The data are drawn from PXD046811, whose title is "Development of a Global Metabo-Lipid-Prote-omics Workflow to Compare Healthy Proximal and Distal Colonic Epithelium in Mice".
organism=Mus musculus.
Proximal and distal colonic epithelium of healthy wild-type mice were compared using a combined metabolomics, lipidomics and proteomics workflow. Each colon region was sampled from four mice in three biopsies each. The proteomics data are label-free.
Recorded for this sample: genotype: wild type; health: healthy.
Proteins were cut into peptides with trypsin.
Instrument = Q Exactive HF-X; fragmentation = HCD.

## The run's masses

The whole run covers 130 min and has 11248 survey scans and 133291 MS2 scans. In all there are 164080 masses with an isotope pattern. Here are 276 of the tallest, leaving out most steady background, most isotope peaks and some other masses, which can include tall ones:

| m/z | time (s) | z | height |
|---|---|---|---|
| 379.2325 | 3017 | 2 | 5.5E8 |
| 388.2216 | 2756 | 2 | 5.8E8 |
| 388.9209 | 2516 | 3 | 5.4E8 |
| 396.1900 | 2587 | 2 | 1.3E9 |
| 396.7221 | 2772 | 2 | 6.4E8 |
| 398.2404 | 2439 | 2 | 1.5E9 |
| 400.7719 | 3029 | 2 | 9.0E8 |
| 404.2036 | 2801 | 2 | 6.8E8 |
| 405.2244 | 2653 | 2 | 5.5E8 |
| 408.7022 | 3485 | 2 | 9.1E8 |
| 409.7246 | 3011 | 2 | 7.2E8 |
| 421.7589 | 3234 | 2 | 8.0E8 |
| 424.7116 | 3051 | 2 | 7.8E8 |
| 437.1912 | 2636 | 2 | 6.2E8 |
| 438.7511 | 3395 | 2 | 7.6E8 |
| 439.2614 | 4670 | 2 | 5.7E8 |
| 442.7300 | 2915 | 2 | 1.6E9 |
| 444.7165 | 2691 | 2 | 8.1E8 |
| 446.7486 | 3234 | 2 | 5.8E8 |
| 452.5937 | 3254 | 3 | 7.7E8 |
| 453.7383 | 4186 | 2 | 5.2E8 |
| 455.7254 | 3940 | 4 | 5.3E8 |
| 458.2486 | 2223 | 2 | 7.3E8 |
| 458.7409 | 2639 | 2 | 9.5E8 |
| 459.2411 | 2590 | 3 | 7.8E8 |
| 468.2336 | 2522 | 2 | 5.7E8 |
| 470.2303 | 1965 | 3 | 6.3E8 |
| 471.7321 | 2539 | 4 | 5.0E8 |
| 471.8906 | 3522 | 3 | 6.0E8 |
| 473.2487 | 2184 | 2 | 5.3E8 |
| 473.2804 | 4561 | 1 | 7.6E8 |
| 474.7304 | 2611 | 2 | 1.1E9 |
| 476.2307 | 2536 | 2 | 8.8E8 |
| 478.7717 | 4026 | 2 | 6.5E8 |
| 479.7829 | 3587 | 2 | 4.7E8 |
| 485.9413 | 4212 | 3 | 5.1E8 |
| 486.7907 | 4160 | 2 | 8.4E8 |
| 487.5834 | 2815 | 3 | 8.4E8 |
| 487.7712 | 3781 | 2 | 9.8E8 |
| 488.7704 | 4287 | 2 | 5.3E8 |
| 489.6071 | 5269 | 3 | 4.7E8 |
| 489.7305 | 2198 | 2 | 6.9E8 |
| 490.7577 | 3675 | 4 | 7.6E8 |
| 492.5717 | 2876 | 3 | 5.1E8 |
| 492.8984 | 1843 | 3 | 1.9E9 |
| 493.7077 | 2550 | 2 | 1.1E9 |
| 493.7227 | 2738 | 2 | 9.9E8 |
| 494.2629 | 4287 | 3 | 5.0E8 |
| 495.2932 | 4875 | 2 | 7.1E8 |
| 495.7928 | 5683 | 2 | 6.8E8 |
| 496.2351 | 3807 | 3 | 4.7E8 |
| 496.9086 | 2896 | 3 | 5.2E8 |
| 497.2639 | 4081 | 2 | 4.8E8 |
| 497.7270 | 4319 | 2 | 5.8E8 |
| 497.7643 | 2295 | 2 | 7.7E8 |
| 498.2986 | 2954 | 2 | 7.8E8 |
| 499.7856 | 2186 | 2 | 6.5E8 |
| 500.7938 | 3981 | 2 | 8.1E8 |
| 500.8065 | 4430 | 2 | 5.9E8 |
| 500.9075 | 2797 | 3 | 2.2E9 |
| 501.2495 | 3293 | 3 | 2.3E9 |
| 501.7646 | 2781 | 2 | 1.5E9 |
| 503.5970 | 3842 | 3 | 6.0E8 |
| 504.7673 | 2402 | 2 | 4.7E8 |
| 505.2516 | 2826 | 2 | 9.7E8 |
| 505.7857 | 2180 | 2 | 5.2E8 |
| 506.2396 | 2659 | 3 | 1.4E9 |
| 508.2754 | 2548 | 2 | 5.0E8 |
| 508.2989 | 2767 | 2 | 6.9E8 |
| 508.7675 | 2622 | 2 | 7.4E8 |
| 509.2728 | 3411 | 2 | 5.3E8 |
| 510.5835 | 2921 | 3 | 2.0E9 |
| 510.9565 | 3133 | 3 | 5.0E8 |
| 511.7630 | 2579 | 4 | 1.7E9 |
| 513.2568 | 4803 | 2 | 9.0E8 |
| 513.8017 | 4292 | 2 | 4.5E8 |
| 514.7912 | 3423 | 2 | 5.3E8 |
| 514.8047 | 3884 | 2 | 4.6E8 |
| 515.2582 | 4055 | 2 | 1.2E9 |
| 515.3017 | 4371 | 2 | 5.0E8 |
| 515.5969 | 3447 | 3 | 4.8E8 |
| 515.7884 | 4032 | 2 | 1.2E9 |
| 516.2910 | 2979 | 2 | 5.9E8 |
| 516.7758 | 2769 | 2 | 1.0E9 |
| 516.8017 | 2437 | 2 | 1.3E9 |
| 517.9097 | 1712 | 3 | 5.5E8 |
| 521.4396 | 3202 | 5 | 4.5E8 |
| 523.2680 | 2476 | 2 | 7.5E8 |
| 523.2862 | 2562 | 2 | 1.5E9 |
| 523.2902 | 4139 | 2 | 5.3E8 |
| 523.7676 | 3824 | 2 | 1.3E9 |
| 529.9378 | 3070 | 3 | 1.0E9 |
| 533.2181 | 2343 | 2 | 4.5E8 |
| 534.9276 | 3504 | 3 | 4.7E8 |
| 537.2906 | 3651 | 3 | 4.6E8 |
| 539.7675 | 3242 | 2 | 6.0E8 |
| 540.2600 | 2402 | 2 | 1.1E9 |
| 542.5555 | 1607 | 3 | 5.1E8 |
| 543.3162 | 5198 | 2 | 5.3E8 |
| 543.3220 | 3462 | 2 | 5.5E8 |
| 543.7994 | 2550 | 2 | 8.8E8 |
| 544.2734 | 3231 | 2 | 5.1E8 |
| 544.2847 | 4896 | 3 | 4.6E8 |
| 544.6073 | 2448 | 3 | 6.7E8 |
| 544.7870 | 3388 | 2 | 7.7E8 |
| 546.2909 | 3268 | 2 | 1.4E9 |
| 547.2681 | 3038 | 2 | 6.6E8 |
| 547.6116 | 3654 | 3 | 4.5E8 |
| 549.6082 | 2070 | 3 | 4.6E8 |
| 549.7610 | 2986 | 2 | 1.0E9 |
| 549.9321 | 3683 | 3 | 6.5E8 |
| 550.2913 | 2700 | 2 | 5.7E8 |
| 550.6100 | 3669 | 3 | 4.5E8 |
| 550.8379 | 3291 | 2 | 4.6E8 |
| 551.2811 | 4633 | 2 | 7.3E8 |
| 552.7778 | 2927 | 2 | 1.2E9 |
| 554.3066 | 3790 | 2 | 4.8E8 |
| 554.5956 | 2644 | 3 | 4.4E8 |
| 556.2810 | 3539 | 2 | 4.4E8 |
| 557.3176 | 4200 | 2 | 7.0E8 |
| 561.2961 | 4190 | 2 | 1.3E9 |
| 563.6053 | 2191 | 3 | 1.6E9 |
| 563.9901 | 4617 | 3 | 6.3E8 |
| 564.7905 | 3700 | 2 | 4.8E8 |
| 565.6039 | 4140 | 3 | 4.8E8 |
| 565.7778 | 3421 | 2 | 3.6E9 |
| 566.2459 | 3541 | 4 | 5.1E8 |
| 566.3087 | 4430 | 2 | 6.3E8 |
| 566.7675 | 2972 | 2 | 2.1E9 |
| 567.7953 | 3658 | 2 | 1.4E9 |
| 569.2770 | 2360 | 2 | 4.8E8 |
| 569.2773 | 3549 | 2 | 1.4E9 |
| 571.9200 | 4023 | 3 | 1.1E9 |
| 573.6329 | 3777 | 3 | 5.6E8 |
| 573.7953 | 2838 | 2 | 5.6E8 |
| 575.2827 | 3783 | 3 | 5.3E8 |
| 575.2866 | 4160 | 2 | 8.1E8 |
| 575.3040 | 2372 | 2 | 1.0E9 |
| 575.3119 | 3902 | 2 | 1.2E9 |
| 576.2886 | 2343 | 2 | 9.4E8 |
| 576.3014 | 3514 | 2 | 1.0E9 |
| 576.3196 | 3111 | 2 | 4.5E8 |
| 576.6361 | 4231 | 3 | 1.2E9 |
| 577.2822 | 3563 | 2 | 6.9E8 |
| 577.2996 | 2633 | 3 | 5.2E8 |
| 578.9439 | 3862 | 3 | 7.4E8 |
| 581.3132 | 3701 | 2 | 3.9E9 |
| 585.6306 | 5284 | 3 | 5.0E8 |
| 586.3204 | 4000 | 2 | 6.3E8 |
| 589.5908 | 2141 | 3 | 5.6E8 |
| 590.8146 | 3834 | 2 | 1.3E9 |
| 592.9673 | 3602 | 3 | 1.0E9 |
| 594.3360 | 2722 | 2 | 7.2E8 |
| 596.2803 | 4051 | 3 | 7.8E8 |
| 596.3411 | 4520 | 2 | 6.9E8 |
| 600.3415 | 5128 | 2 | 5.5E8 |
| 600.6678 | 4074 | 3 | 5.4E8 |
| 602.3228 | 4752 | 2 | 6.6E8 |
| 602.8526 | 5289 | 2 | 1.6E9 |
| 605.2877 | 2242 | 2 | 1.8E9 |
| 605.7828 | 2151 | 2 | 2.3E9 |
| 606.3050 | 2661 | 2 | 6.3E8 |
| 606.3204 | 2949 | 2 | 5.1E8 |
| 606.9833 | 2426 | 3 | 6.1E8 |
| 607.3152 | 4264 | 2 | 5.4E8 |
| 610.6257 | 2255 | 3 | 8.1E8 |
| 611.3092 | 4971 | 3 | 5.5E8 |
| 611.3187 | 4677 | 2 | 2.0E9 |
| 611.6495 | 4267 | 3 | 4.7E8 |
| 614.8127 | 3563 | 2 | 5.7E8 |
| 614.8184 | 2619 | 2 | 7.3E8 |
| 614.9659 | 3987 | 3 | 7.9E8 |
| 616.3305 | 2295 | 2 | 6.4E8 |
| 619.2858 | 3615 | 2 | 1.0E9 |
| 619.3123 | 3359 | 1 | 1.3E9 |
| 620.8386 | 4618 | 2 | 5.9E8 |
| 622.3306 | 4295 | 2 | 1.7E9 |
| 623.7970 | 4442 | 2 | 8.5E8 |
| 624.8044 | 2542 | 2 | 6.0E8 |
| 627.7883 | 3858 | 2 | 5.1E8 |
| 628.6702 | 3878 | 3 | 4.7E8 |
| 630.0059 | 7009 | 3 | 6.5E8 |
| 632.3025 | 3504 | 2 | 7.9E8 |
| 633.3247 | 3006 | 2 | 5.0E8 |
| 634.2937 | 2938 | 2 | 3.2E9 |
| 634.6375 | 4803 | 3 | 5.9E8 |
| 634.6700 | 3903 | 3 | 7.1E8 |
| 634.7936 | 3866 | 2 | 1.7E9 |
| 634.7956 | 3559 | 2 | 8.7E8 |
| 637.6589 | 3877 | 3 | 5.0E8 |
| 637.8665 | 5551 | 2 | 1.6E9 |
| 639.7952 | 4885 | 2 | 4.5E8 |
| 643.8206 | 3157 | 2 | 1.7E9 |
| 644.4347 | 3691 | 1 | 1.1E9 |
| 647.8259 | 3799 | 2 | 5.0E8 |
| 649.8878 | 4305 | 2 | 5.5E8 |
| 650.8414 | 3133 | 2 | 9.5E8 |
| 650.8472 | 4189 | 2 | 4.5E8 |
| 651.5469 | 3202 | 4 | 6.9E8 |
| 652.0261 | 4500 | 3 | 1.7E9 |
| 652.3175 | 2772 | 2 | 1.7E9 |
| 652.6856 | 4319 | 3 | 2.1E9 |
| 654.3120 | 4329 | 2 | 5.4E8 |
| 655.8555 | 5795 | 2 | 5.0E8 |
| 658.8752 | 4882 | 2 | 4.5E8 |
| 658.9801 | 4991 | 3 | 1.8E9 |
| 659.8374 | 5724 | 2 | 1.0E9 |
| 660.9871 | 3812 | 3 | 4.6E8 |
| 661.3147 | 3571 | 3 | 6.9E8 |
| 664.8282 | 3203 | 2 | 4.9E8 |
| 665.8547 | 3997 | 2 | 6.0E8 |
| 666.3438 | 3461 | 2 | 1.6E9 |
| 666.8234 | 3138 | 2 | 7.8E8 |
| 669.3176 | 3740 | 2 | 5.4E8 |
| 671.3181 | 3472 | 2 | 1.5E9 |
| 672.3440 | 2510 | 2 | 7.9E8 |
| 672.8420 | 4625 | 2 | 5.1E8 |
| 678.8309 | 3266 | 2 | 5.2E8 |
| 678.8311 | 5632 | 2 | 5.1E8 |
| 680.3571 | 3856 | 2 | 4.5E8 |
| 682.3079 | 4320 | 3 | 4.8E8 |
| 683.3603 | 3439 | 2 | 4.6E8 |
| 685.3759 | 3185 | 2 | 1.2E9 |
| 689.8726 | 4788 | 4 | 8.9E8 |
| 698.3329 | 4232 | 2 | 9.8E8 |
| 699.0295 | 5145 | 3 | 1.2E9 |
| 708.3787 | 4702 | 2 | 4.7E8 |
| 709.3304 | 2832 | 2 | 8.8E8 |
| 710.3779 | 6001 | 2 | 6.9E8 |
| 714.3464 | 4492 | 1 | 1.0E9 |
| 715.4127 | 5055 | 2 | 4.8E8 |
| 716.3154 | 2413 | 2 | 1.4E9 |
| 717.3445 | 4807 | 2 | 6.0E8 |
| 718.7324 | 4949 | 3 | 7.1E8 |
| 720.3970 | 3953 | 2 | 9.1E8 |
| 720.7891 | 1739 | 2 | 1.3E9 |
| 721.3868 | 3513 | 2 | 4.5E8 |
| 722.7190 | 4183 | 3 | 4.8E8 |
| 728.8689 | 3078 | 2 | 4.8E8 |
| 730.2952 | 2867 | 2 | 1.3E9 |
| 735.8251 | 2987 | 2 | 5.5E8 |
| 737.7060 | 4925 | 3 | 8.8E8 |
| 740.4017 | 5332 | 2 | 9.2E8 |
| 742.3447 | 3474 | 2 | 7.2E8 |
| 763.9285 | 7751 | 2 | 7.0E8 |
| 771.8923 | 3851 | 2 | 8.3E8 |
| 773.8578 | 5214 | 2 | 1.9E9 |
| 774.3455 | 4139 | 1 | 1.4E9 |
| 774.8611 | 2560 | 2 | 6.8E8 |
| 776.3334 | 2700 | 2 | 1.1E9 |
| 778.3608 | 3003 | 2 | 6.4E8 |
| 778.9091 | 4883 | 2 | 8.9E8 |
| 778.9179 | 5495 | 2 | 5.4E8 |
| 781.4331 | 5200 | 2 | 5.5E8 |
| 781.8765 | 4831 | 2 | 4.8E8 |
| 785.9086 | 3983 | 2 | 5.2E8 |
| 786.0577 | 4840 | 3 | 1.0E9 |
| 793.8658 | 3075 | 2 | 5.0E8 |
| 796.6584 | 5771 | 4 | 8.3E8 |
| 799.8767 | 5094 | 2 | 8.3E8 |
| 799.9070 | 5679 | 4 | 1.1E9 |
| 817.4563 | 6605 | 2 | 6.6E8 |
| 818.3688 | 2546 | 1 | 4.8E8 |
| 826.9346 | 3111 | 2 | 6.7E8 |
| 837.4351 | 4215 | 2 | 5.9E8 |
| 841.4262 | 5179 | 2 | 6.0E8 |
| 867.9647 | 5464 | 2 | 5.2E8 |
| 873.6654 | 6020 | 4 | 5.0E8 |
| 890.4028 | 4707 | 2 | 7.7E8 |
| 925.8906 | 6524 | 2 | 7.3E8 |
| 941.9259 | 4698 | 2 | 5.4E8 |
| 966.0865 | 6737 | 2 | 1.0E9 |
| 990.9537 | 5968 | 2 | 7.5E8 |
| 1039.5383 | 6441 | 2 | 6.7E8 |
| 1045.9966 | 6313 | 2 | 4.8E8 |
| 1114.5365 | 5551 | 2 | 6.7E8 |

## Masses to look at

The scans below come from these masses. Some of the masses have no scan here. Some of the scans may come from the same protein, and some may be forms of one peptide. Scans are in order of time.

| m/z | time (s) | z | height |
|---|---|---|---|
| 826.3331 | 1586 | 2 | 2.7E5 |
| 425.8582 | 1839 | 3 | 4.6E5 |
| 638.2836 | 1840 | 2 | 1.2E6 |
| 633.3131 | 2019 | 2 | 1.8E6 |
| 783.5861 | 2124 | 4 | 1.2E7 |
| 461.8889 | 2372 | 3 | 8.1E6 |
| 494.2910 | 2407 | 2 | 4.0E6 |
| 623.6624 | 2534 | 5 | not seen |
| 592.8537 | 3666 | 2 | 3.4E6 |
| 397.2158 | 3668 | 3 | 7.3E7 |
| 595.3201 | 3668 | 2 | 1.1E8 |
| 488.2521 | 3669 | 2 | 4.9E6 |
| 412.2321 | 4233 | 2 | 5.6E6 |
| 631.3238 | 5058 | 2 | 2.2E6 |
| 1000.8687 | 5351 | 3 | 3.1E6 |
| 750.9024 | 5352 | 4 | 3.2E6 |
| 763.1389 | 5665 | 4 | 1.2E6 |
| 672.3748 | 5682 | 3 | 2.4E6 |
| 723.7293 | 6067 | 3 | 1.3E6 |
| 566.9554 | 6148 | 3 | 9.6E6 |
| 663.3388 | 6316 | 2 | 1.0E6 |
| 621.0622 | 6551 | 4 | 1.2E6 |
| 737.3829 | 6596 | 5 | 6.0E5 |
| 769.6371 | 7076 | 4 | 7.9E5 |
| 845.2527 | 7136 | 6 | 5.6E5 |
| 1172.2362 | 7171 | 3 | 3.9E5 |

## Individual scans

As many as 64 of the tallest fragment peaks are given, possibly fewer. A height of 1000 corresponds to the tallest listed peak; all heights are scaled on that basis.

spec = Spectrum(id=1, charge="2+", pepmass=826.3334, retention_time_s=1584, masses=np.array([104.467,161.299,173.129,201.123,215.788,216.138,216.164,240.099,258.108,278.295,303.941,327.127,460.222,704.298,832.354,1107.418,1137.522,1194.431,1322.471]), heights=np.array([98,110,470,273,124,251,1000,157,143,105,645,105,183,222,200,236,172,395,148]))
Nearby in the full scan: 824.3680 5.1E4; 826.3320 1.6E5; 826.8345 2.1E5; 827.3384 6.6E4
Top candidate: SIEQSC[Carbamidomethyl]DQDENGNR - 90%
Identified fragments: a2 = 173.13 | b2 = 201.12 | y4 = 460.22 | y6 = 704.30 | y7 = 832.35 | y9 = 1107.42 | y10 = 1194.43

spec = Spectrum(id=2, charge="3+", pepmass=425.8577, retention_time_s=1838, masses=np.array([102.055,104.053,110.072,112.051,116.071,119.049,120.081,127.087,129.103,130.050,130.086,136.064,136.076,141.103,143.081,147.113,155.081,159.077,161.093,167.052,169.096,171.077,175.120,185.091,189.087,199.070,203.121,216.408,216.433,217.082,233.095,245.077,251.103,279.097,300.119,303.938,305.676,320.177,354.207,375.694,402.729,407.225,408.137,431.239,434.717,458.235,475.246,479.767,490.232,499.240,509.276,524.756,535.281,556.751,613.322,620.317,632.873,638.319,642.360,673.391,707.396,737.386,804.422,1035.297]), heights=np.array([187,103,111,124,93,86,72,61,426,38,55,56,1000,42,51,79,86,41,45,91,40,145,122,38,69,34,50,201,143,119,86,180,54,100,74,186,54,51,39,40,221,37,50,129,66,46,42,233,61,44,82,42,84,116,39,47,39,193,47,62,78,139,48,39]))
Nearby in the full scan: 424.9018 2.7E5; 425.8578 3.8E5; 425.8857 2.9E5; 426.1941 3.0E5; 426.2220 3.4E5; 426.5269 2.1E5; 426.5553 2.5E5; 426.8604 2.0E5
Top candidate: YDEMVESM[Oxidation]KK - 99%
Identified fragments: imm E = 102.06 | imm M = 104.05 | y1-H2O = 129.10 | y1-NH3 = 130.09 | imm Y = 136.08 | y1 = 147.11 | a2 = 251.10 | b2 = 279.10 | b3 = 408.14 | y7++ = 434.72 | y8-H2O++ = 490.23 | y8++ = 499.24 | y4 = 509.28 | y9-CH4SO++ = 524.76 | y9++ = 556.75 | y5 = 638.32 | y6-CH4SO = 673.39 | y6 = 737.39

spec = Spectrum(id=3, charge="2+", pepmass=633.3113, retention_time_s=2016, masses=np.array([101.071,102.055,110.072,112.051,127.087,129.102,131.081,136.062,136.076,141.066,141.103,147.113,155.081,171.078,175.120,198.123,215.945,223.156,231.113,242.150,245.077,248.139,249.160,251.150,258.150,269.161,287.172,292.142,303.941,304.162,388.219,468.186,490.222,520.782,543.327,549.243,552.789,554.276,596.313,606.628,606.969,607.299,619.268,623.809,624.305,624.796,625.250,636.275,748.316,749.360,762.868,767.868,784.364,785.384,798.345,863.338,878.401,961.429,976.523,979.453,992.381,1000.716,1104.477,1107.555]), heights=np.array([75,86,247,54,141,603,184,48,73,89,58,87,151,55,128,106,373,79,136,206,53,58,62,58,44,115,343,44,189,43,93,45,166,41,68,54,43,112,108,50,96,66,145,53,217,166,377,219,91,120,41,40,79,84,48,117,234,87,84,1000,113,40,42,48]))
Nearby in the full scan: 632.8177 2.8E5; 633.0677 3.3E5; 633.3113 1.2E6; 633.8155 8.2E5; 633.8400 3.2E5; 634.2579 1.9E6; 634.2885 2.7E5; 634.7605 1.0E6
Top candidate: unassigned
Part of the spectrum fits: QFEDEEGEER, charge 2, m/z 634.26; its peaks: y1 = 175.12 | y2 = 304.16 | y4 = 490.22 | y5 = 619.27 | y6 = 748.32 | y7 = 863.34 | y8 = 992.38

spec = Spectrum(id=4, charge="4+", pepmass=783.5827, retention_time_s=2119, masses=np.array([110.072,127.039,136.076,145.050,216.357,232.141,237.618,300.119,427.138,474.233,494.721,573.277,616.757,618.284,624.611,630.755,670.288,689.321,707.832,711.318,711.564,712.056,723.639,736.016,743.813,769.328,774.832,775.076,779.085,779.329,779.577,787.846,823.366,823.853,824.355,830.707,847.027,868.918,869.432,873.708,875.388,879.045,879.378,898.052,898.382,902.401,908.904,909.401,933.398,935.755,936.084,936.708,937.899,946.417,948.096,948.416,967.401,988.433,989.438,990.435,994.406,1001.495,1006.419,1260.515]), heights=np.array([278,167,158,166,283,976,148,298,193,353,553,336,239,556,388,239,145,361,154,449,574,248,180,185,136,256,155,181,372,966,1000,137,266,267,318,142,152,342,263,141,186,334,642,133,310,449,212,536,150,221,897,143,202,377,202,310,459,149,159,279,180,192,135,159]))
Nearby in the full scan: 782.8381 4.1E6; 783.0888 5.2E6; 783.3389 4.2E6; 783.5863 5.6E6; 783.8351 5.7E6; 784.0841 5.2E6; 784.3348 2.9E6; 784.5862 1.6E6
Top candidate: C[Carbamidomethyl]EHSQALHC[Carbamidomethyl]HPEAC[Carbamidomethyl]GPDATC[Carbamidomethyl]VNRPDGR - 90%
Identified fragments: imm H = 110.07 | y2 = 232.14 | b3 = 427.14 | y10++ = 573.28 | y17+++ = 624.61 | b10++ = 630.76 | y18+++ = 670.29 | y13++ = 707.83 | y25++++ = 711.32 | y25++++ isotope = 711.56 | y19+++ = 723.64 | b12++ = 743.81 | y20+++ = 769.33 | p-H2O++++ = 779.09 | b13++ = 779.33 | y14++ = 787.85 | y15++ = 823.37 | y22+++ = 830.71 | y16-NH3++ = 879.38 | y24+++ = 902.40 | y25+++ = 948.10 | b25+++ = 967.40 | b10 = 1260.52

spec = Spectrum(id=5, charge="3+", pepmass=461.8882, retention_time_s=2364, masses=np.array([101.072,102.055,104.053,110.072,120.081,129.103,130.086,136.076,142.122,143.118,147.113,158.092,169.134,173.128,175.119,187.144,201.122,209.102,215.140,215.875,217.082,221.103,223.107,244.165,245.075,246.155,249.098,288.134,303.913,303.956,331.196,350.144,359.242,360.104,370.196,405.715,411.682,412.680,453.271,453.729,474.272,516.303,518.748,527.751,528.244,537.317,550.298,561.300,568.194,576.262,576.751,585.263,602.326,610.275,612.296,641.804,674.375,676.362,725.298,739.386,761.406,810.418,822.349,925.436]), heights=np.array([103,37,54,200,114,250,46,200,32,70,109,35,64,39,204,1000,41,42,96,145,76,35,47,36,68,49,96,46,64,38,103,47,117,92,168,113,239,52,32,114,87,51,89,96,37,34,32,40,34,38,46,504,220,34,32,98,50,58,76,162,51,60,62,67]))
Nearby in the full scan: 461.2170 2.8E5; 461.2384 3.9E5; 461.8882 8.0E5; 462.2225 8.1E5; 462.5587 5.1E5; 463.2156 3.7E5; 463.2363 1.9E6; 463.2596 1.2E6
Top candidate: TLDEDAHQDIAR - 99%
Identified fragments: imm Q = 101.07 | imm E = 102.06 | imm H = 110.07 | y1-NH3 = 158.09 | y1 = 175.12 | a2 = 187.14 | internal-AH = 209.10 | b2 = 215.14 | internal-DE-CO = 217.08 | internal-DE = 245.08 | y2 = 246.16 | y3 = 359.24 | internal-DED = 360.10 | y6++ = 370.20 | y7++ = 405.72 | y4 = 474.27 | y9-H2O++ = 518.75 | y9++ = 527.75 | y10-H2O++ = 576.26 | y10-NH3++ = 576.75 | y10++ = 585.26 | y5 = 602.33 | y11++ = 641.80 | y6 = 739.39 | y7 = 810.42 | y8 = 925.44

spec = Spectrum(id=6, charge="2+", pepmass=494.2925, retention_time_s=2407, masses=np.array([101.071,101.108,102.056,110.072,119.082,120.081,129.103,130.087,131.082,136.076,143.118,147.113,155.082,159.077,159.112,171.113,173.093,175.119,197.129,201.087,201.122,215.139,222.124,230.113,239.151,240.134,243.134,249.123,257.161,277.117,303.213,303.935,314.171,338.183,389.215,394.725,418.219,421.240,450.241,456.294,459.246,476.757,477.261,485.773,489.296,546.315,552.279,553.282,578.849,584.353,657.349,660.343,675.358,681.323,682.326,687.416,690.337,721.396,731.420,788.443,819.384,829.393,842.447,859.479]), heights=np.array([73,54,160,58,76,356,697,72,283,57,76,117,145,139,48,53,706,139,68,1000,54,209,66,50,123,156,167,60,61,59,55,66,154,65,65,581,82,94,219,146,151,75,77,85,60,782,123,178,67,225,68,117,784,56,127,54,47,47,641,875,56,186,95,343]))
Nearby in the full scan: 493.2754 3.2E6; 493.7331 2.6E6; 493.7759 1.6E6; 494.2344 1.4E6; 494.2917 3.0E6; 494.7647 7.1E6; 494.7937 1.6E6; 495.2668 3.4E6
Top candidate: KQFGAPLAR - 99%
Identified fragments: imm Q = 101.07 | a1 = 101.11 | imm F = 120.08 | y1 = 175.12 | b4-H2O++ = 222.12 | b2-H2O = 239.15 | b2-NH3 = 240.13 | b2 = 257.16 | y4 = 456.29 | p-NH3++ = 485.77 | y6 = 584.35 | y7 = 731.42 | y8-NH3 = 842.45 | y8 = 859.48

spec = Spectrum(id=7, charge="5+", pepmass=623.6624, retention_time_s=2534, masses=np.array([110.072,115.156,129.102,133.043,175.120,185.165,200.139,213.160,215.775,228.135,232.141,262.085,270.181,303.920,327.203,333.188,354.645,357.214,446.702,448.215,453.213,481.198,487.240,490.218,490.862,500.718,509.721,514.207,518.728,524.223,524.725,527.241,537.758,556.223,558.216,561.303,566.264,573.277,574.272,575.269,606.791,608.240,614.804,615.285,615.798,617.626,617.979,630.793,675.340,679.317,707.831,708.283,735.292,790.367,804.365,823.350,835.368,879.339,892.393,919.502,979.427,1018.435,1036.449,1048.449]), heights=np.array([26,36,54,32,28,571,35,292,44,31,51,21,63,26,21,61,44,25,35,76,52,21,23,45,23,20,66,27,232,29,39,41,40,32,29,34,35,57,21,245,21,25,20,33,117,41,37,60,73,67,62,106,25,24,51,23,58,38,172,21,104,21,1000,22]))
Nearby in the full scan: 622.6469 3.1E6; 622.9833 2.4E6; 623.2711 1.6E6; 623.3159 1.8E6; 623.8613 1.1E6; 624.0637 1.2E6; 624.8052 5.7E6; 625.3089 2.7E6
Top candidate: C[Carbamidomethyl]EHSQ[Ammonia-loss]ALHC[Carbamidomethyl]HPEAC[Carbamidomethyl]GPDATC[Carbamidomethyl]VNRPDGR - 35%
Identified fragments: imm H = 110.07 | a1 = 133.04 | y1 = 175.12 | y2 = 232.14 | a2 = 262.09 | y12+++ = 453.21 | y8++ = 487.24 | b13+++ = 514.21 | y9++ = 537.76 | y10++ = 573.28 | y11++ = 630.79 | y12++ = 679.32 | y13++ = 707.83 | b12++ = 735.29 | y15++ = 823.35 | b15++ = 879.34

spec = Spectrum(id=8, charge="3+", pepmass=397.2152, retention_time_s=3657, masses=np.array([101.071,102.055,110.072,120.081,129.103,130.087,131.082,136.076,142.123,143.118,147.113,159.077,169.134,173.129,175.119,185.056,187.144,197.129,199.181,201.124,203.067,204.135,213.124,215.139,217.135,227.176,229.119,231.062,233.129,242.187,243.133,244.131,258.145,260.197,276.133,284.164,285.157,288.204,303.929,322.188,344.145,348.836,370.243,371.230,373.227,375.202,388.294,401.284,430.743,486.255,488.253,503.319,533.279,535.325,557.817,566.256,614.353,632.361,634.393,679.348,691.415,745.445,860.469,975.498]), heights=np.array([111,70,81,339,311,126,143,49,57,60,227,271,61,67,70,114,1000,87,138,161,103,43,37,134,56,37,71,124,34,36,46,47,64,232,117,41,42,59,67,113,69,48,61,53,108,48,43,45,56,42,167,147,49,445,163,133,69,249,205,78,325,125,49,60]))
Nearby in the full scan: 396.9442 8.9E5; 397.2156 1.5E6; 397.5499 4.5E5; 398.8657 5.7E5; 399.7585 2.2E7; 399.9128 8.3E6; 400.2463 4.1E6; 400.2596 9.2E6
Top candidate: TIDDLEDKLK - 99%
Identified fragments: imm E = 102.06 | y1-H2O = 129.10 | y1-NH3 = 130.09 | y1 = 147.11 | a2 = 187.14 | b2-H2O = 197.13 | b2 = 215.14 | y2-H2O = 242.19 | y2 = 260.20 | internal-IDD = 344.15 | y6++ = 373.23 | y3 = 388.29 | y7++ = 430.74 | internal-LEDK = 486.26 | y8++ = 488.25 | y4 = 503.32 | y5-H2O = 614.35 | y5 = 632.36 | y6 = 745.45 | y7 = 860.47 | y8 = 975.50

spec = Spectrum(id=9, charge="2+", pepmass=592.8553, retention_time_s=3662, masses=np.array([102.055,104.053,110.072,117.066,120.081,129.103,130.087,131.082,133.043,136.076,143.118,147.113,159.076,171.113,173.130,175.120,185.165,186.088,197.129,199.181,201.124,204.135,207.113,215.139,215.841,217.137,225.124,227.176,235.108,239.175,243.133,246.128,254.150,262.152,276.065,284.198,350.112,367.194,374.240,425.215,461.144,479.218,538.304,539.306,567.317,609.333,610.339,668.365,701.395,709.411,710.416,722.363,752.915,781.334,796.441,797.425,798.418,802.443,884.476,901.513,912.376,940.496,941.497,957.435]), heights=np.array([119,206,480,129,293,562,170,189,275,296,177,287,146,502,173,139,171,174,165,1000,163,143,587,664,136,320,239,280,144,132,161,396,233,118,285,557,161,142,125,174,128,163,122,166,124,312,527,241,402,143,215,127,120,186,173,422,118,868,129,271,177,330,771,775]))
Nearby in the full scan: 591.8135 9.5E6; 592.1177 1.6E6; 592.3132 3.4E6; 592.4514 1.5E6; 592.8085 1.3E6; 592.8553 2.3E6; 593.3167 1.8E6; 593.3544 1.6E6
Top candidate: VALVTGAAQGIGK - 99%
Identified fragments: y1-H2O = 129.10 | y1-NH3 = 130.09 | a2 = 143.12 | y1 = 147.11 | b2 = 171.11 | y2 = 204.14 | b3 = 284.20 | y4 = 374.24 | y8 = 701.40 | y9 = 802.44 | y10 = 901.51

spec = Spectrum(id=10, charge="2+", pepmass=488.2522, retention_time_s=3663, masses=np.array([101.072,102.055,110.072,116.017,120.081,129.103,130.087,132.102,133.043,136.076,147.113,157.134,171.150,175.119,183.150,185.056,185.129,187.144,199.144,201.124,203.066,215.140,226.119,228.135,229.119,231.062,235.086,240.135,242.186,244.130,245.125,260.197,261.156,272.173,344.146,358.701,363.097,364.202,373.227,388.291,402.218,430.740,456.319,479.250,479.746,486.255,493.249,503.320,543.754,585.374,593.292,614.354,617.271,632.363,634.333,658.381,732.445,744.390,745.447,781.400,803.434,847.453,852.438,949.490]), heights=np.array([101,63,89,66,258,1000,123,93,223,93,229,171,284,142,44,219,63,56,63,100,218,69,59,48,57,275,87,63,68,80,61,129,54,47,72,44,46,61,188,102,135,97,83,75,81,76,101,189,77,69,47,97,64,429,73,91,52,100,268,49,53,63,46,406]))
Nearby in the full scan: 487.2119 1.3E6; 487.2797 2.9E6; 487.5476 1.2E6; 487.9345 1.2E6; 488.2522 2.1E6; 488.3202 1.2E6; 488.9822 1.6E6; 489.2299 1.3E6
Relative to scan 8, the neutral mass is about 214.13 Da lighter. The two peak together, so the shorter may have broken off the longer in the ion source. Shared peaks include scan 8's y1, y2, y3, y4, y5, y6, y6++ and y7++.
Top candidate: DDLEDKLK - 99%
Identified fragments: imm E = 102.06 | y1-H2O = 129.10 | y1-NH3 = 130.09 | y1 = 147.11 | a2 = 203.07 | b2 = 231.06 | y2-H2O = 242.19 | y2 = 260.20 | b3 = 344.15 | y6++ = 373.23 | y3 = 388.29 | y7++ = 430.74 | p-H2O++ = 479.25 | internal-LEDK = 486.26 | y4 = 503.32 | y5-H2O = 614.35 | y5 = 632.36 | y6 = 745.45

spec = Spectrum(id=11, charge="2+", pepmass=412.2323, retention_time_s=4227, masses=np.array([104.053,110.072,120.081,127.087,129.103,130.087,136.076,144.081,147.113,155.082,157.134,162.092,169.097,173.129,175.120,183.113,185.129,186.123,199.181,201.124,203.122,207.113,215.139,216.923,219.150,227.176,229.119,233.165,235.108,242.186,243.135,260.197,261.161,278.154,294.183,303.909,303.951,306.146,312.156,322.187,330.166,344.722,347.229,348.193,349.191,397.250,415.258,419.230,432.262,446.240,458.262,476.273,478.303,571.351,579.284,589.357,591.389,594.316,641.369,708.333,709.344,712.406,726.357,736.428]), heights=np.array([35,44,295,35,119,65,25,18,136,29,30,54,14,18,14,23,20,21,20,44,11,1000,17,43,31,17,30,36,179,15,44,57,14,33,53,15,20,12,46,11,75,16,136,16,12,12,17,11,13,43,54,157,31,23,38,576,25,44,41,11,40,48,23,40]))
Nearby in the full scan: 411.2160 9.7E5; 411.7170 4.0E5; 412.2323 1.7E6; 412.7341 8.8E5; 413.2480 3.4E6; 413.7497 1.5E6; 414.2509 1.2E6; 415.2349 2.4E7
Top candidate: SFLESLK - 99%
Identified fragments: imm F = 120.08 | y1-H2O = 129.10 | y1-NH3 = 130.09 | y1 = 147.11 | internal-SL-CO = 173.13 | internal-SL-H2O = 183.11 | internal-SL = 201.12 | a2 = 207.11 | internal-LE-CO = 215.14 | internal-FL-CO = 233.17 | b2 = 235.11 | y2-H2O = 242.19 | internal-LE = 243.14 | y2 = 260.20 | internal-FL = 261.16 | internal-LES-H2O = 312.16 | internal-LES = 330.17 | y3 = 347.23 | b3 = 348.19 | y4-H2O = 458.26 | y4 = 476.27 | y5-H2O = 571.35 | y5 = 589.36 | y6 = 736.43

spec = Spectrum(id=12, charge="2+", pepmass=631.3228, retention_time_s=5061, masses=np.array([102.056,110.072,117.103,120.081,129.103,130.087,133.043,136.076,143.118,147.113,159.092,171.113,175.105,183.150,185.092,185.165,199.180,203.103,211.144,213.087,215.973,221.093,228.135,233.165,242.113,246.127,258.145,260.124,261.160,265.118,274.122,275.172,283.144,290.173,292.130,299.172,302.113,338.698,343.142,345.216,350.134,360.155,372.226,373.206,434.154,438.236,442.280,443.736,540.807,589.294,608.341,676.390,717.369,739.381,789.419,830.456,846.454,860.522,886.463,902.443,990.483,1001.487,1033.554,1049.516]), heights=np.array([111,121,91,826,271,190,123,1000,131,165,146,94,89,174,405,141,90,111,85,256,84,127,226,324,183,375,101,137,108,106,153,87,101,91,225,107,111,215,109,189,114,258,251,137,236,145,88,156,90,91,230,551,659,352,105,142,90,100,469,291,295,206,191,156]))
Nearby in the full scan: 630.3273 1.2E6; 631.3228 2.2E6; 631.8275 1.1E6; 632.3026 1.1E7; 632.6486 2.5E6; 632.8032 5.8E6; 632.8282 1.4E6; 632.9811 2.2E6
Top candidate: LFDPSLEDIGR - 90%
Identified fragments: imm E = 102.06 | imm F = 120.08 | a2 = 233.17 | b2 = 261.16 | y8++ = 443.74 | y5 = 589.29 | y8 = 886.46 | y9 = 1001.49
Further peaks fit a co-eluting peptide: DPFYMGLYQK, charge 2, m/z 631.30; its peaks: y1 = 147.11 | b2 = 213.09 | y2 = 275.17 | b3 = 360.16 | y3 = 438.24 | y5 = 608.34 | y6 = 739.38 | y7 = 902.44 | y8 = 1049.52

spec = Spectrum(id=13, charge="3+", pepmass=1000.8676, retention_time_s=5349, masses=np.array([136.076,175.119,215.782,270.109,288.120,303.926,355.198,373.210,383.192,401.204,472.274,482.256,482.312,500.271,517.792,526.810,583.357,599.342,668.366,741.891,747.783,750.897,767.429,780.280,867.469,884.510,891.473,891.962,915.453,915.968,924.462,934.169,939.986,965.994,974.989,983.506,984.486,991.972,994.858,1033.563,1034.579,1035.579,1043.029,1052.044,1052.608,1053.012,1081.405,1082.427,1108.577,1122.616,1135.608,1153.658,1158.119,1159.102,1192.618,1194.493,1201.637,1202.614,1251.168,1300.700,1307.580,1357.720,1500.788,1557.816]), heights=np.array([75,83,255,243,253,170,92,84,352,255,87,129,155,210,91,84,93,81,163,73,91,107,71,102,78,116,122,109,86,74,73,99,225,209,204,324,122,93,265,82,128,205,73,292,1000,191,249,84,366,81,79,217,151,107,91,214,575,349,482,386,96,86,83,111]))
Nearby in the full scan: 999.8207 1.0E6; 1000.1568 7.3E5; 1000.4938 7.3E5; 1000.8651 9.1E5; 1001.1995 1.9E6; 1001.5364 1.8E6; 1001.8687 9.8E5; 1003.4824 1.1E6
Top candidate: EASIVVSVLHSPHSGPSYTPATSITPPIR - 99%
Identified fragments: imm Y = 136.08 | y1 = 175.12 | b3-H2O = 270.11 | b3 = 288.12 | a4 = 373.21 | b4-H2O = 383.19 | b4 = 401.20 | a5 = 472.27 | b5-H2O = 482.26 | y4 = 482.31 | b5 = 500.27 | y10++ = 526.81 | y5 = 583.36 | b6 = 599.34 | b7-H2O = 668.37 | b15-H2O++ = 741.89 | b15++ = 750.90 | b8-H2O = 767.43 | y8 = 884.51 | y17++ = 891.47 | b18-H2O++ = 915.45 | b18++ = 924.46 | y27+++ = 934.17 | y18++ = 939.99 | b19-H2O++ = 965.99 | b19++ = 974.99 | y19++ = 983.51 | p-H2O+++ = 994.86 | b10 = 1035.58 | y20-H2O++ = 1043.03 | y20++ = 1052.04 | y10 = 1052.61 | y21++ = 1108.58 | b11 = 1122.62 | y11 = 1153.66 | y22++ = 1158.12 | y23-H2O++ = 1192.62 | y23++ = 1201.64 | y24++ = 1251.17 | y25++ = 1300.70 | b15 = 1500.79 | y15 = 1557.82

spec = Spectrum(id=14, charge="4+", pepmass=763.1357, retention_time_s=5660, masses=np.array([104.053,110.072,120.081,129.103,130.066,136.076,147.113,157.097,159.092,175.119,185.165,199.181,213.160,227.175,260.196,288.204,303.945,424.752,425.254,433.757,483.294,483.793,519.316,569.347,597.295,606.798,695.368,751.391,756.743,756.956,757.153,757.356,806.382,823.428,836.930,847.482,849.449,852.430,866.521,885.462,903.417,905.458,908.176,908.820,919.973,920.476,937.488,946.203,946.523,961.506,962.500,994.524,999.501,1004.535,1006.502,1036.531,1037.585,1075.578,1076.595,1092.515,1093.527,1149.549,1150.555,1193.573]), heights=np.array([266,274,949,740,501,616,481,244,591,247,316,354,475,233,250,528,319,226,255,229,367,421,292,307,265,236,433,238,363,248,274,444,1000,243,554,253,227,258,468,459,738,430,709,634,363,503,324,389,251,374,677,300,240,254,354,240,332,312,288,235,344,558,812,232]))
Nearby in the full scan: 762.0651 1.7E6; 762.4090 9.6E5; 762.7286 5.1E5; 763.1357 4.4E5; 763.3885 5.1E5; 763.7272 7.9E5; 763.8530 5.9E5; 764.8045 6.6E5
Top candidate: SSLVHLLC[Carbamidomethyl]HNQVLGNPSWTVGC[Carbamidomethyl]SVDIR selected as M+1 - 90%
Identified fragments: imm H = 110.07 | imm W = 159.09 | y1 = 175.12 | y2 = 288.20 | b13++ = 751.39 | y7 = 806.38 | b15++ = 836.93 | b16++ = 885.46 | y8 = 905.46 | b17-H2O++ = 919.97 | b17-NH3++ = 920.48 | y9 = 1006.50

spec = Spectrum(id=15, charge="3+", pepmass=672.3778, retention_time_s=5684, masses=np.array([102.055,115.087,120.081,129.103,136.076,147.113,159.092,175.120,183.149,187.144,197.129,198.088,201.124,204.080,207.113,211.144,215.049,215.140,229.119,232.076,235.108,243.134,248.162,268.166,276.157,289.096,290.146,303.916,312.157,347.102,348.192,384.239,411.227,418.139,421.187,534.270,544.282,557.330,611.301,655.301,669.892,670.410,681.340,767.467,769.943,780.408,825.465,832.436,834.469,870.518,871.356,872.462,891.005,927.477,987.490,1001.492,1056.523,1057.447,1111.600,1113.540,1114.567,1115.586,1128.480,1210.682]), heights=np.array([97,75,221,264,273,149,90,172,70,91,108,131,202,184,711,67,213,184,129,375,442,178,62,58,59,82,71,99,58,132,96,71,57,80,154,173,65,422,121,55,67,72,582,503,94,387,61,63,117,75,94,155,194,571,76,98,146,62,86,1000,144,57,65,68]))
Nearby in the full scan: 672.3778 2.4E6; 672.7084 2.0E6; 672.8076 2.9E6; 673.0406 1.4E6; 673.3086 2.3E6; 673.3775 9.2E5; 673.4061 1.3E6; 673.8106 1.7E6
Compared with scan 11, the neutral mass is about 1191.66 Da heavier. Shared peaks include that scan's b2, b3 and y1.
Top candidate: SFLESLKVNTEPLPAIEK - 99%
Identified fragments: imm E = 102.06 | imm F = 120.08 | y1-H2O = 129.10 | y1 = 147.11 | a2 = 207.11 | b2 = 235.11 | y2 = 276.16 | b3 = 348.19 | y7++ = 384.24 | internal-PAIE = 411.23 | y5 = 557.33 | y12++ = 669.89 | y6 = 670.41 | y7 = 767.47 | y14++ = 769.94 | y15-H2O++ = 825.47 | y15++ = 834.47 | y16++ = 891.01 | y10 = 1111.60 | y11 = 1210.68
Further peaks fit a co-eluting peptide: AC[Carbamidomethyl]GEFVFLMDR, charge 2, m/z 672.81; its peaks: y1 = 175.12 | b2 = 232.08 | b3 = 289.10 | y2 = 290.15 | b4 = 418.14 | y3 = 421.19 | y4 = 534.27 | y5 = 681.34 | y6 = 780.41 | y7 = 927.48 | y8 = 1056.52 | y9 = 1113.54

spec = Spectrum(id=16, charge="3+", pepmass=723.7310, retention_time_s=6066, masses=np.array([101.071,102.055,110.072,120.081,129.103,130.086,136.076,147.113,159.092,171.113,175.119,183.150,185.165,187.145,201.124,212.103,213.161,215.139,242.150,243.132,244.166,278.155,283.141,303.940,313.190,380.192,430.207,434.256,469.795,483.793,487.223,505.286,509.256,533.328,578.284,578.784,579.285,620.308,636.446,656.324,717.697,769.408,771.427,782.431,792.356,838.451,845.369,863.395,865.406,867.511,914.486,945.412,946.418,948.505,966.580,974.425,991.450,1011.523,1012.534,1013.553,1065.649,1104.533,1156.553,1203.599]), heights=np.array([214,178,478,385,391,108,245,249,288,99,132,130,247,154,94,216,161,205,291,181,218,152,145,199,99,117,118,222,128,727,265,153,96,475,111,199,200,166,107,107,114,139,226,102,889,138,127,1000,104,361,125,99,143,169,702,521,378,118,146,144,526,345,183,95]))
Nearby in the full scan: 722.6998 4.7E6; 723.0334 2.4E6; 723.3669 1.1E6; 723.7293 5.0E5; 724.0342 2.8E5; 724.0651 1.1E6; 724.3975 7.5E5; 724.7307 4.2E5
Top candidate: NPAFKPVLVVIQAGDDNLMK - 99%
Identified fragments: imm Q = 101.07 | imm F = 120.08 | y1-H2O = 129.10 | y1-NH3 = 130.09 | y1 = 147.11 | internal-VL-CO = 185.17 | b2 = 212.10 | internal-VL = 213.16 | internal-IQ = 242.15 | y2 = 278.16 | b3 = 283.14 | internal-IQA = 313.19 | b4 = 430.21 | b8++ = 434.26 | b9++ = 483.79 | y9-H2O++ = 487.22 | y4 = 505.29 | b10++ = 533.33 | y5 = 620.31 | y7 = 792.36 | y8 = 863.40 | b8 = 867.51 | b9 = 966.58 | y9-NH3 = 974.43 | y9 = 991.45 | b10 = 1065.65 | y10 = 1104.53 | y11 = 1203.60

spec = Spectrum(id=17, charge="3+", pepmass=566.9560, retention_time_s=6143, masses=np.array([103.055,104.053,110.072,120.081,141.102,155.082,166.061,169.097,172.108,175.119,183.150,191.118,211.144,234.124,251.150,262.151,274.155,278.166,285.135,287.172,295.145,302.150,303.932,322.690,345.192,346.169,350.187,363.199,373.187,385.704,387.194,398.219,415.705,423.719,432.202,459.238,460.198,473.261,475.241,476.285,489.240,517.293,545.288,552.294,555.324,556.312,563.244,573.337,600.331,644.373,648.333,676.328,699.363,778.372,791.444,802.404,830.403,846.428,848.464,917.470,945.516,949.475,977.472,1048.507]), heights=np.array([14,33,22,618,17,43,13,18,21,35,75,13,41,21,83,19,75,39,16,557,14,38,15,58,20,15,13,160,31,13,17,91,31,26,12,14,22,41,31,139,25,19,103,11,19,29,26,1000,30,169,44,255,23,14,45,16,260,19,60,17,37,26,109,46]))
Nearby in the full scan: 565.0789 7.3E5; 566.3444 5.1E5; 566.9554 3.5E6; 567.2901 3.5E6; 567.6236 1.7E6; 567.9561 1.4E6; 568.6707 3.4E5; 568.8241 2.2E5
Top candidate: no peptide assigned

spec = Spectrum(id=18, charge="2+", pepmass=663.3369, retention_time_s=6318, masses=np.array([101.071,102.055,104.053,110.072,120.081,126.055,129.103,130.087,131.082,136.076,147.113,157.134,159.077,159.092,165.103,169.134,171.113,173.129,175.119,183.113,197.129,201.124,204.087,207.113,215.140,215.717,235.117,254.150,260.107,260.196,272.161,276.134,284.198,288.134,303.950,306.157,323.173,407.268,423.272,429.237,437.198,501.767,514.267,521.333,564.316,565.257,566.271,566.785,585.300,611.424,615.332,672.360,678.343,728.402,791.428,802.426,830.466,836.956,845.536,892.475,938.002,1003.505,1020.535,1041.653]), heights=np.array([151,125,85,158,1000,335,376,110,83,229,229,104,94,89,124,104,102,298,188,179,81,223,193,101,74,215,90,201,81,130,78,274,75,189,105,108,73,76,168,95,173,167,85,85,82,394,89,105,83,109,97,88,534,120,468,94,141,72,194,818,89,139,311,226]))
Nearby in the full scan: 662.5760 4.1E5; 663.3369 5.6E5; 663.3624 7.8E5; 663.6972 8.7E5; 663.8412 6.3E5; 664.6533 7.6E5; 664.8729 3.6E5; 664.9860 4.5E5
Top candidate: ASFQTLIQMMR - 99%
Identified fragments: imm Q = 101.07 | imm M = 104.05 | imm F = 120.08 | a2 = 131.08 | b2 = 159.08 | y1 = 175.12 | internal-TL-H2O = 197.13 | internal-TL = 215.14 | internal-QM = 260.11 | internal-FQ = 276.13 | b3-H2O = 288.13 | y2 = 306.16 | y3 = 437.20 | y8-H2O++ = 501.77 | y4 = 565.26 | y5 = 678.34 | y6 = 791.43 | y7 = 892.48

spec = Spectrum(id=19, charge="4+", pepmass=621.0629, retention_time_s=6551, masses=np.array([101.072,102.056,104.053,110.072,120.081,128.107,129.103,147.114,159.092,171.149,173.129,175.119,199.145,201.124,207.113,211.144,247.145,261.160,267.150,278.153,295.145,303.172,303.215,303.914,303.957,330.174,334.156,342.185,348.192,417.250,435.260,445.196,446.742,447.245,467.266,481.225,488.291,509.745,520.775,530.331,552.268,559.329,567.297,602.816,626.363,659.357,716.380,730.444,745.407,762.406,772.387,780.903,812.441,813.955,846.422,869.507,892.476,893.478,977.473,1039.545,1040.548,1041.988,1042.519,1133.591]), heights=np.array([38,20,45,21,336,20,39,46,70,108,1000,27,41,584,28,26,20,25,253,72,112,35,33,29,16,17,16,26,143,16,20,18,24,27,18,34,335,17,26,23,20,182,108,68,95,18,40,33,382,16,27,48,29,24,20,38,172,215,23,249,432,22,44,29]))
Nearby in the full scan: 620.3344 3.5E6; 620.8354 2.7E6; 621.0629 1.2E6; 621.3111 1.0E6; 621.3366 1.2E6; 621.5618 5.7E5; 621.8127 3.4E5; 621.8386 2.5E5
Top candidate: VVSLEDFMENLAPSHWPPEKR - 99%
Identified fragments: imm E = 102.06 | imm M = 104.05 | imm H = 110.07 | imm F = 120.08 | imm W = 159.09 | a2 = 171.15 | y1 = 175.12 | b2 = 199.15 | y2 = 303.22 | y9++ = 567.30 | y10++ = 602.82 | y5 = 626.36 | y11++ = 659.36 | y12++ = 716.38 | b7-H2O = 772.39 | y13++ = 780.90 | y6 = 812.44 | y14++ = 846.42 | y16++ = 977.47 | y17++ = 1041.99 | y9 = 1133.59
Further peaks fit a co-eluting peptide: TVFFWAPIMK, charge 2, m/z 620.33; its peaks: y1 = 147.11 | b2 = 201.12 | y2 = 278.15 | b3 = 348.19 | y4 = 488.29 | y5 = 559.33 | y6 = 745.41 | y7 = 892.48 | y8 = 1039.55

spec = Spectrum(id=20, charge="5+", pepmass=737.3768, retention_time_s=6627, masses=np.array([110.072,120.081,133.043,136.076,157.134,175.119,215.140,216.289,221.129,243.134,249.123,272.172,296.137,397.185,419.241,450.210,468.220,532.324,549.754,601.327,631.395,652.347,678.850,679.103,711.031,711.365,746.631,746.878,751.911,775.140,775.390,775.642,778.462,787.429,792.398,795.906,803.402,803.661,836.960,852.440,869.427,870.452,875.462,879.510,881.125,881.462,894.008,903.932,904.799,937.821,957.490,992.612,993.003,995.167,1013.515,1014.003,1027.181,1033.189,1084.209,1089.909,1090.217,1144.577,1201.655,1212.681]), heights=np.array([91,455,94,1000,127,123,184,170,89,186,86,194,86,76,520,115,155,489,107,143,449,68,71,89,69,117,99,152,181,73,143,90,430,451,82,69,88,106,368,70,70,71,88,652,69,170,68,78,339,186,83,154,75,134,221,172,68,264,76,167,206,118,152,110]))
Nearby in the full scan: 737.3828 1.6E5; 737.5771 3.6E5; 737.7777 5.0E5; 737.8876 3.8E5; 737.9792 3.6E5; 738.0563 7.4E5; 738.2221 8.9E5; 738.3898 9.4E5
Top candidate: IESSSPSLAN[Deamidated]GHTLDLNC[Carbamidomethyl]LVASLTPHTITWYKR - 60% or IESSSPSLANGHTLDLN[Deamidated]C[Carbamidomethyl]LVASLTPHTITWYKR - 10%
These differ only in where the modification sits.
Identified fragments for the leading candidate: imm H = 110.07 | imm C(cam) = 133.04 | imm Y = 136.08 | y1 = 175.12 | a2 = 215.14 | b2 = 243.13 | internal-GHT = 296.14 | y9++ = 601.33 | y4 = 652.35 | y12++ = 751.91 | y13++ = 787.43 | b16-H2O++ = 803.40 | y14++ = 836.96 | b17++ = 869.43 | y24+++ = 937.82 | y19++ = 1144.58 | y9 = 1201.66

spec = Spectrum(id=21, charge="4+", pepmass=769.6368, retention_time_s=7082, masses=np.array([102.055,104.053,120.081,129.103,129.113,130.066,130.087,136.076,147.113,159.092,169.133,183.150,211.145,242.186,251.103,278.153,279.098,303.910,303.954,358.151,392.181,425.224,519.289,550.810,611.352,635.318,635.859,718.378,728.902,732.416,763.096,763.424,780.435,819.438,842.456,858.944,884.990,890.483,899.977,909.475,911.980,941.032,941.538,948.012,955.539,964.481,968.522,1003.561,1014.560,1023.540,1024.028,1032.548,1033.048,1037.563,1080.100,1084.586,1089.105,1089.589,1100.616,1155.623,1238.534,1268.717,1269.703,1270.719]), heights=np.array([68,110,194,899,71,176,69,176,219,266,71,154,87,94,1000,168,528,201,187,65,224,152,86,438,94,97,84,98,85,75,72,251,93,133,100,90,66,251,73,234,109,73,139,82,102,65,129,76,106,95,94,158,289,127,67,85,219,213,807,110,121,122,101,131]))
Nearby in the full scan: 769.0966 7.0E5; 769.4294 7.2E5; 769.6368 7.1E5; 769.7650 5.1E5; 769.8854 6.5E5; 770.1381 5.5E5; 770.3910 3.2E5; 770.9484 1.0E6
Top candidate: DYLMSTHFWGPVANWGLPIAAINDMKK - 90%
Identified fragments: imm M = 104.05 | imm F = 120.08 | y1-H2O = 129.10 | y1-NH3 = 130.09 | imm Y = 136.08 | y1 = 147.11 | imm W = 159.09 | internal-LP-CO = 183.15 | internal-LP = 211.15 | a2 = 251.10 | b2 = 279.10 | internal-NWG = 358.15 | b3 = 392.18 | y10++ = 550.81 | y5 = 635.32 | y12++ = 635.86 | y13++ = 728.90 | y7 = 819.44 | y8 = 890.48 | y18++ = 948.01 | y9 = 1003.56 | y19-NH3++ = 1032.55 | y19-NH3++ isotope = 1033.05 | y10 = 1100.62 | b10 = 1238.53 | y12 = 1270.72

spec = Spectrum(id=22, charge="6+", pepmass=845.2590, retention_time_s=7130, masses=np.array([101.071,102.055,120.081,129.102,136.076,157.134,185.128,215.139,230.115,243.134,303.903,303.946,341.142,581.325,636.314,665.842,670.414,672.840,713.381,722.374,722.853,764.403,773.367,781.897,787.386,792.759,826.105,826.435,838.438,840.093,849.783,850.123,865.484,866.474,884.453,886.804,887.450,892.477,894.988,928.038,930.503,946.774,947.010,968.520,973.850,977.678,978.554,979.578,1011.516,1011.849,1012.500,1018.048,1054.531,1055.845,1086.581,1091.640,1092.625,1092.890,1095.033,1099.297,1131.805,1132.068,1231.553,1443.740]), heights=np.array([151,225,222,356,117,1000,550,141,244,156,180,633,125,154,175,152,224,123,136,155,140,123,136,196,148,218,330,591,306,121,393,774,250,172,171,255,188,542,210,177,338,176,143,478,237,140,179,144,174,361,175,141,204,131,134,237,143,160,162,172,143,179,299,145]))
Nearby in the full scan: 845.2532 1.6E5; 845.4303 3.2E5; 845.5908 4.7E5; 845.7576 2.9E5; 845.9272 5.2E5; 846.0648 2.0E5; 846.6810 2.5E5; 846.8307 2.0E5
Top candidate: no reliable match

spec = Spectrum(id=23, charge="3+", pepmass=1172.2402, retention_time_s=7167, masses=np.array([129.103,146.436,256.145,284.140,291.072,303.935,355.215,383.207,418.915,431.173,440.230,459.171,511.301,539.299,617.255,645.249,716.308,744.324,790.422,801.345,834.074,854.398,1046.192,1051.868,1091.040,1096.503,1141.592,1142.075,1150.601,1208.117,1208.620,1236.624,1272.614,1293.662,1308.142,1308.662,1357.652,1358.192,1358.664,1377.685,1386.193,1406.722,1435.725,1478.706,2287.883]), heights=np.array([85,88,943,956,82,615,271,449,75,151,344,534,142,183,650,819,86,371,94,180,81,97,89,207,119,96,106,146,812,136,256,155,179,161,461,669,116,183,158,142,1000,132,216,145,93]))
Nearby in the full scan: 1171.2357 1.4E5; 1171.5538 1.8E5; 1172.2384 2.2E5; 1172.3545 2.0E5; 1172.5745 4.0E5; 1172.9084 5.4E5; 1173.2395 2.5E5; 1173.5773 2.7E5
Top candidate: C[Pyro-carbamidomethyl]FAPWVGVAEDPVTGSTHTLLGPYWSEELGKK - 35%
Identified fragments: y1-H2O = 129.10 | internal-PW-CO = 256.15 | internal-PW = 284.14 | internal-PWV = 383.21 | a4 = 431.17 | internal-PWVG = 440.23 | b4 = 459.17 | internal-PWVGV = 539.30 | a5 = 617.26 | b5 = 645.25 | b6 = 744.32 | y7 = 790.42 | b7 = 801.35 | y29+++ = 1051.87 | y21-H2O++ = 1141.59 | y21-NH3++ = 1142.08 | y21++ = 1150.60 | y22++ = 1208.12 | y22++ isotope = 1208.62 | y10 = 1236.62 | y23++ = 1272.61 | y11 = 1293.66 | y24++ = 1308.14 | y26-NH3++ = 1377.69 | y26++ = 1386.19 | y12 = 1406.72 | y27++ = 1435.73

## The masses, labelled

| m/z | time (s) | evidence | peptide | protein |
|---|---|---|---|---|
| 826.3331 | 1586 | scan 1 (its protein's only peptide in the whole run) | SIEQSC[Carbamidomethyl]DQDENGNR | Stx2 (rests on one peptide) |
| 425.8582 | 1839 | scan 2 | YDEMVESM[Oxidation]KK | Ywhae |
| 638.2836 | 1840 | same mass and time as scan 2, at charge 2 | YDEMVESM[Oxidation]KK | Ywhae |
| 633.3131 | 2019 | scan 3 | unknown | - |
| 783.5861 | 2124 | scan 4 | C[Carbamidomethyl]EHSQALHC[Carbamidomethyl]HPEAC[Carbamidomethyl]GPDATC[Carbamidomethyl]VNRPDGR | Hspg2 |
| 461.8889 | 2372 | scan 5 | TLDEDAHQDIAR | Pbld2 |
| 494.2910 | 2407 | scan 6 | KQFGAPLAR | Acad8 |
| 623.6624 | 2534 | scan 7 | C[Carbamidomethyl]EHSQ[Ammonia-loss]ALHC[Carbamidomethyl]HPEAC[Carbamidomethyl]GPDATC[Carbamidomethyl]VNRPDGR (only a guess) | Hspg2, if the peptide is right |
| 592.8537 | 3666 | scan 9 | VALVTGAAQGIGK | Hpgd |
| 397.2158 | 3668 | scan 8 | TIDDLEDKLK | Tpm3 (or a close relative) |
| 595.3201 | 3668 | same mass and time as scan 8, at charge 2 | TIDDLEDKLK | Tpm3 (or a close relative) |
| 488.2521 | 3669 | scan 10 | DDLEDKLK | Tpm3 (or a close relative) |
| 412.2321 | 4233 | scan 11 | SFLESLK | Pbld2 (or a close relative) |
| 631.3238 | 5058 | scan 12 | LFDPSLEDIGR | Gtpbp8 |
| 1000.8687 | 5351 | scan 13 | EASIVVSVLHSPHSGPSYTPATSITPPIR | Hspg2 |
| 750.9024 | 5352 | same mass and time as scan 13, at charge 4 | EASIVVSVLHSPHSGPSYTPATSITPPIR | Hspg2 |
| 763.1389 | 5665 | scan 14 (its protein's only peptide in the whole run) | SSLVHLLC[Carbamidomethyl]HNQVLGNPSWTVGC[Carbamidomethyl]SVDIR selected as M+1 | Rabl3 (rests on one peptide) |
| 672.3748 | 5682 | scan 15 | SFLESLKVNTEPLPAIEK | Pbld2 (or a close relative) |
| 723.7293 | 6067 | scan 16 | NPAFKPVLVVIQAGDDNLMK | Mthfd1l |
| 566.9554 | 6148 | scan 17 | unknown | - |
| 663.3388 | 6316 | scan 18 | ASFQTLIQMMR | Itpr1 |
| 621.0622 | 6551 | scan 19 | VVSLEDFMENLAPSHWPPEKR | Pofut1 |
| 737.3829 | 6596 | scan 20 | IESSSPSLAN[Deamidated]GHTLDLNC[Carbamidomethyl]LVASLTPHTITWYKR (uncertain) | Hspg2, if the peptide is right |
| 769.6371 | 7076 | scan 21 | DYLMSTHFWGPVANWGLPIAAINDMKK | Mpc1 |
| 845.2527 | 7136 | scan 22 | unknown | - |
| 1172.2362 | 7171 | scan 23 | C[Pyro-carbamidomethyl]FAPWVGVAEDPVTGSTHTLLGPYWSEELGKK (only a guess) | Pbld2, if the peptide is right |

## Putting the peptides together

- Scans 4 and 13: 2 peptides of Basement membrane-specific heparan sulfate proteoglycan core protein (Hspg2, E9PZ16). These scans cover residues 2126-2154 and 3873-3899 of its 4383 residues. Scans 7 and 20 may belong here too.
- Scans 5, 11 and 15: 3 peptides of Phenazine biosynthesis-like domain-containing protein 2 (Pbld2, Q9CXN7). These scans cover residues 29-40 and 172-189 of its 288 residues. 2 of the peptides could also come from a close relative. Scan 23 may belong here too.
- Scans 8 and 10: 2 peptides of Isoform 2 of Tropomyosin alpha-3 chain (Tpm3, P21107-2). These scans cover residues 216-225 of its 248 residues. Each could also come from a close relative.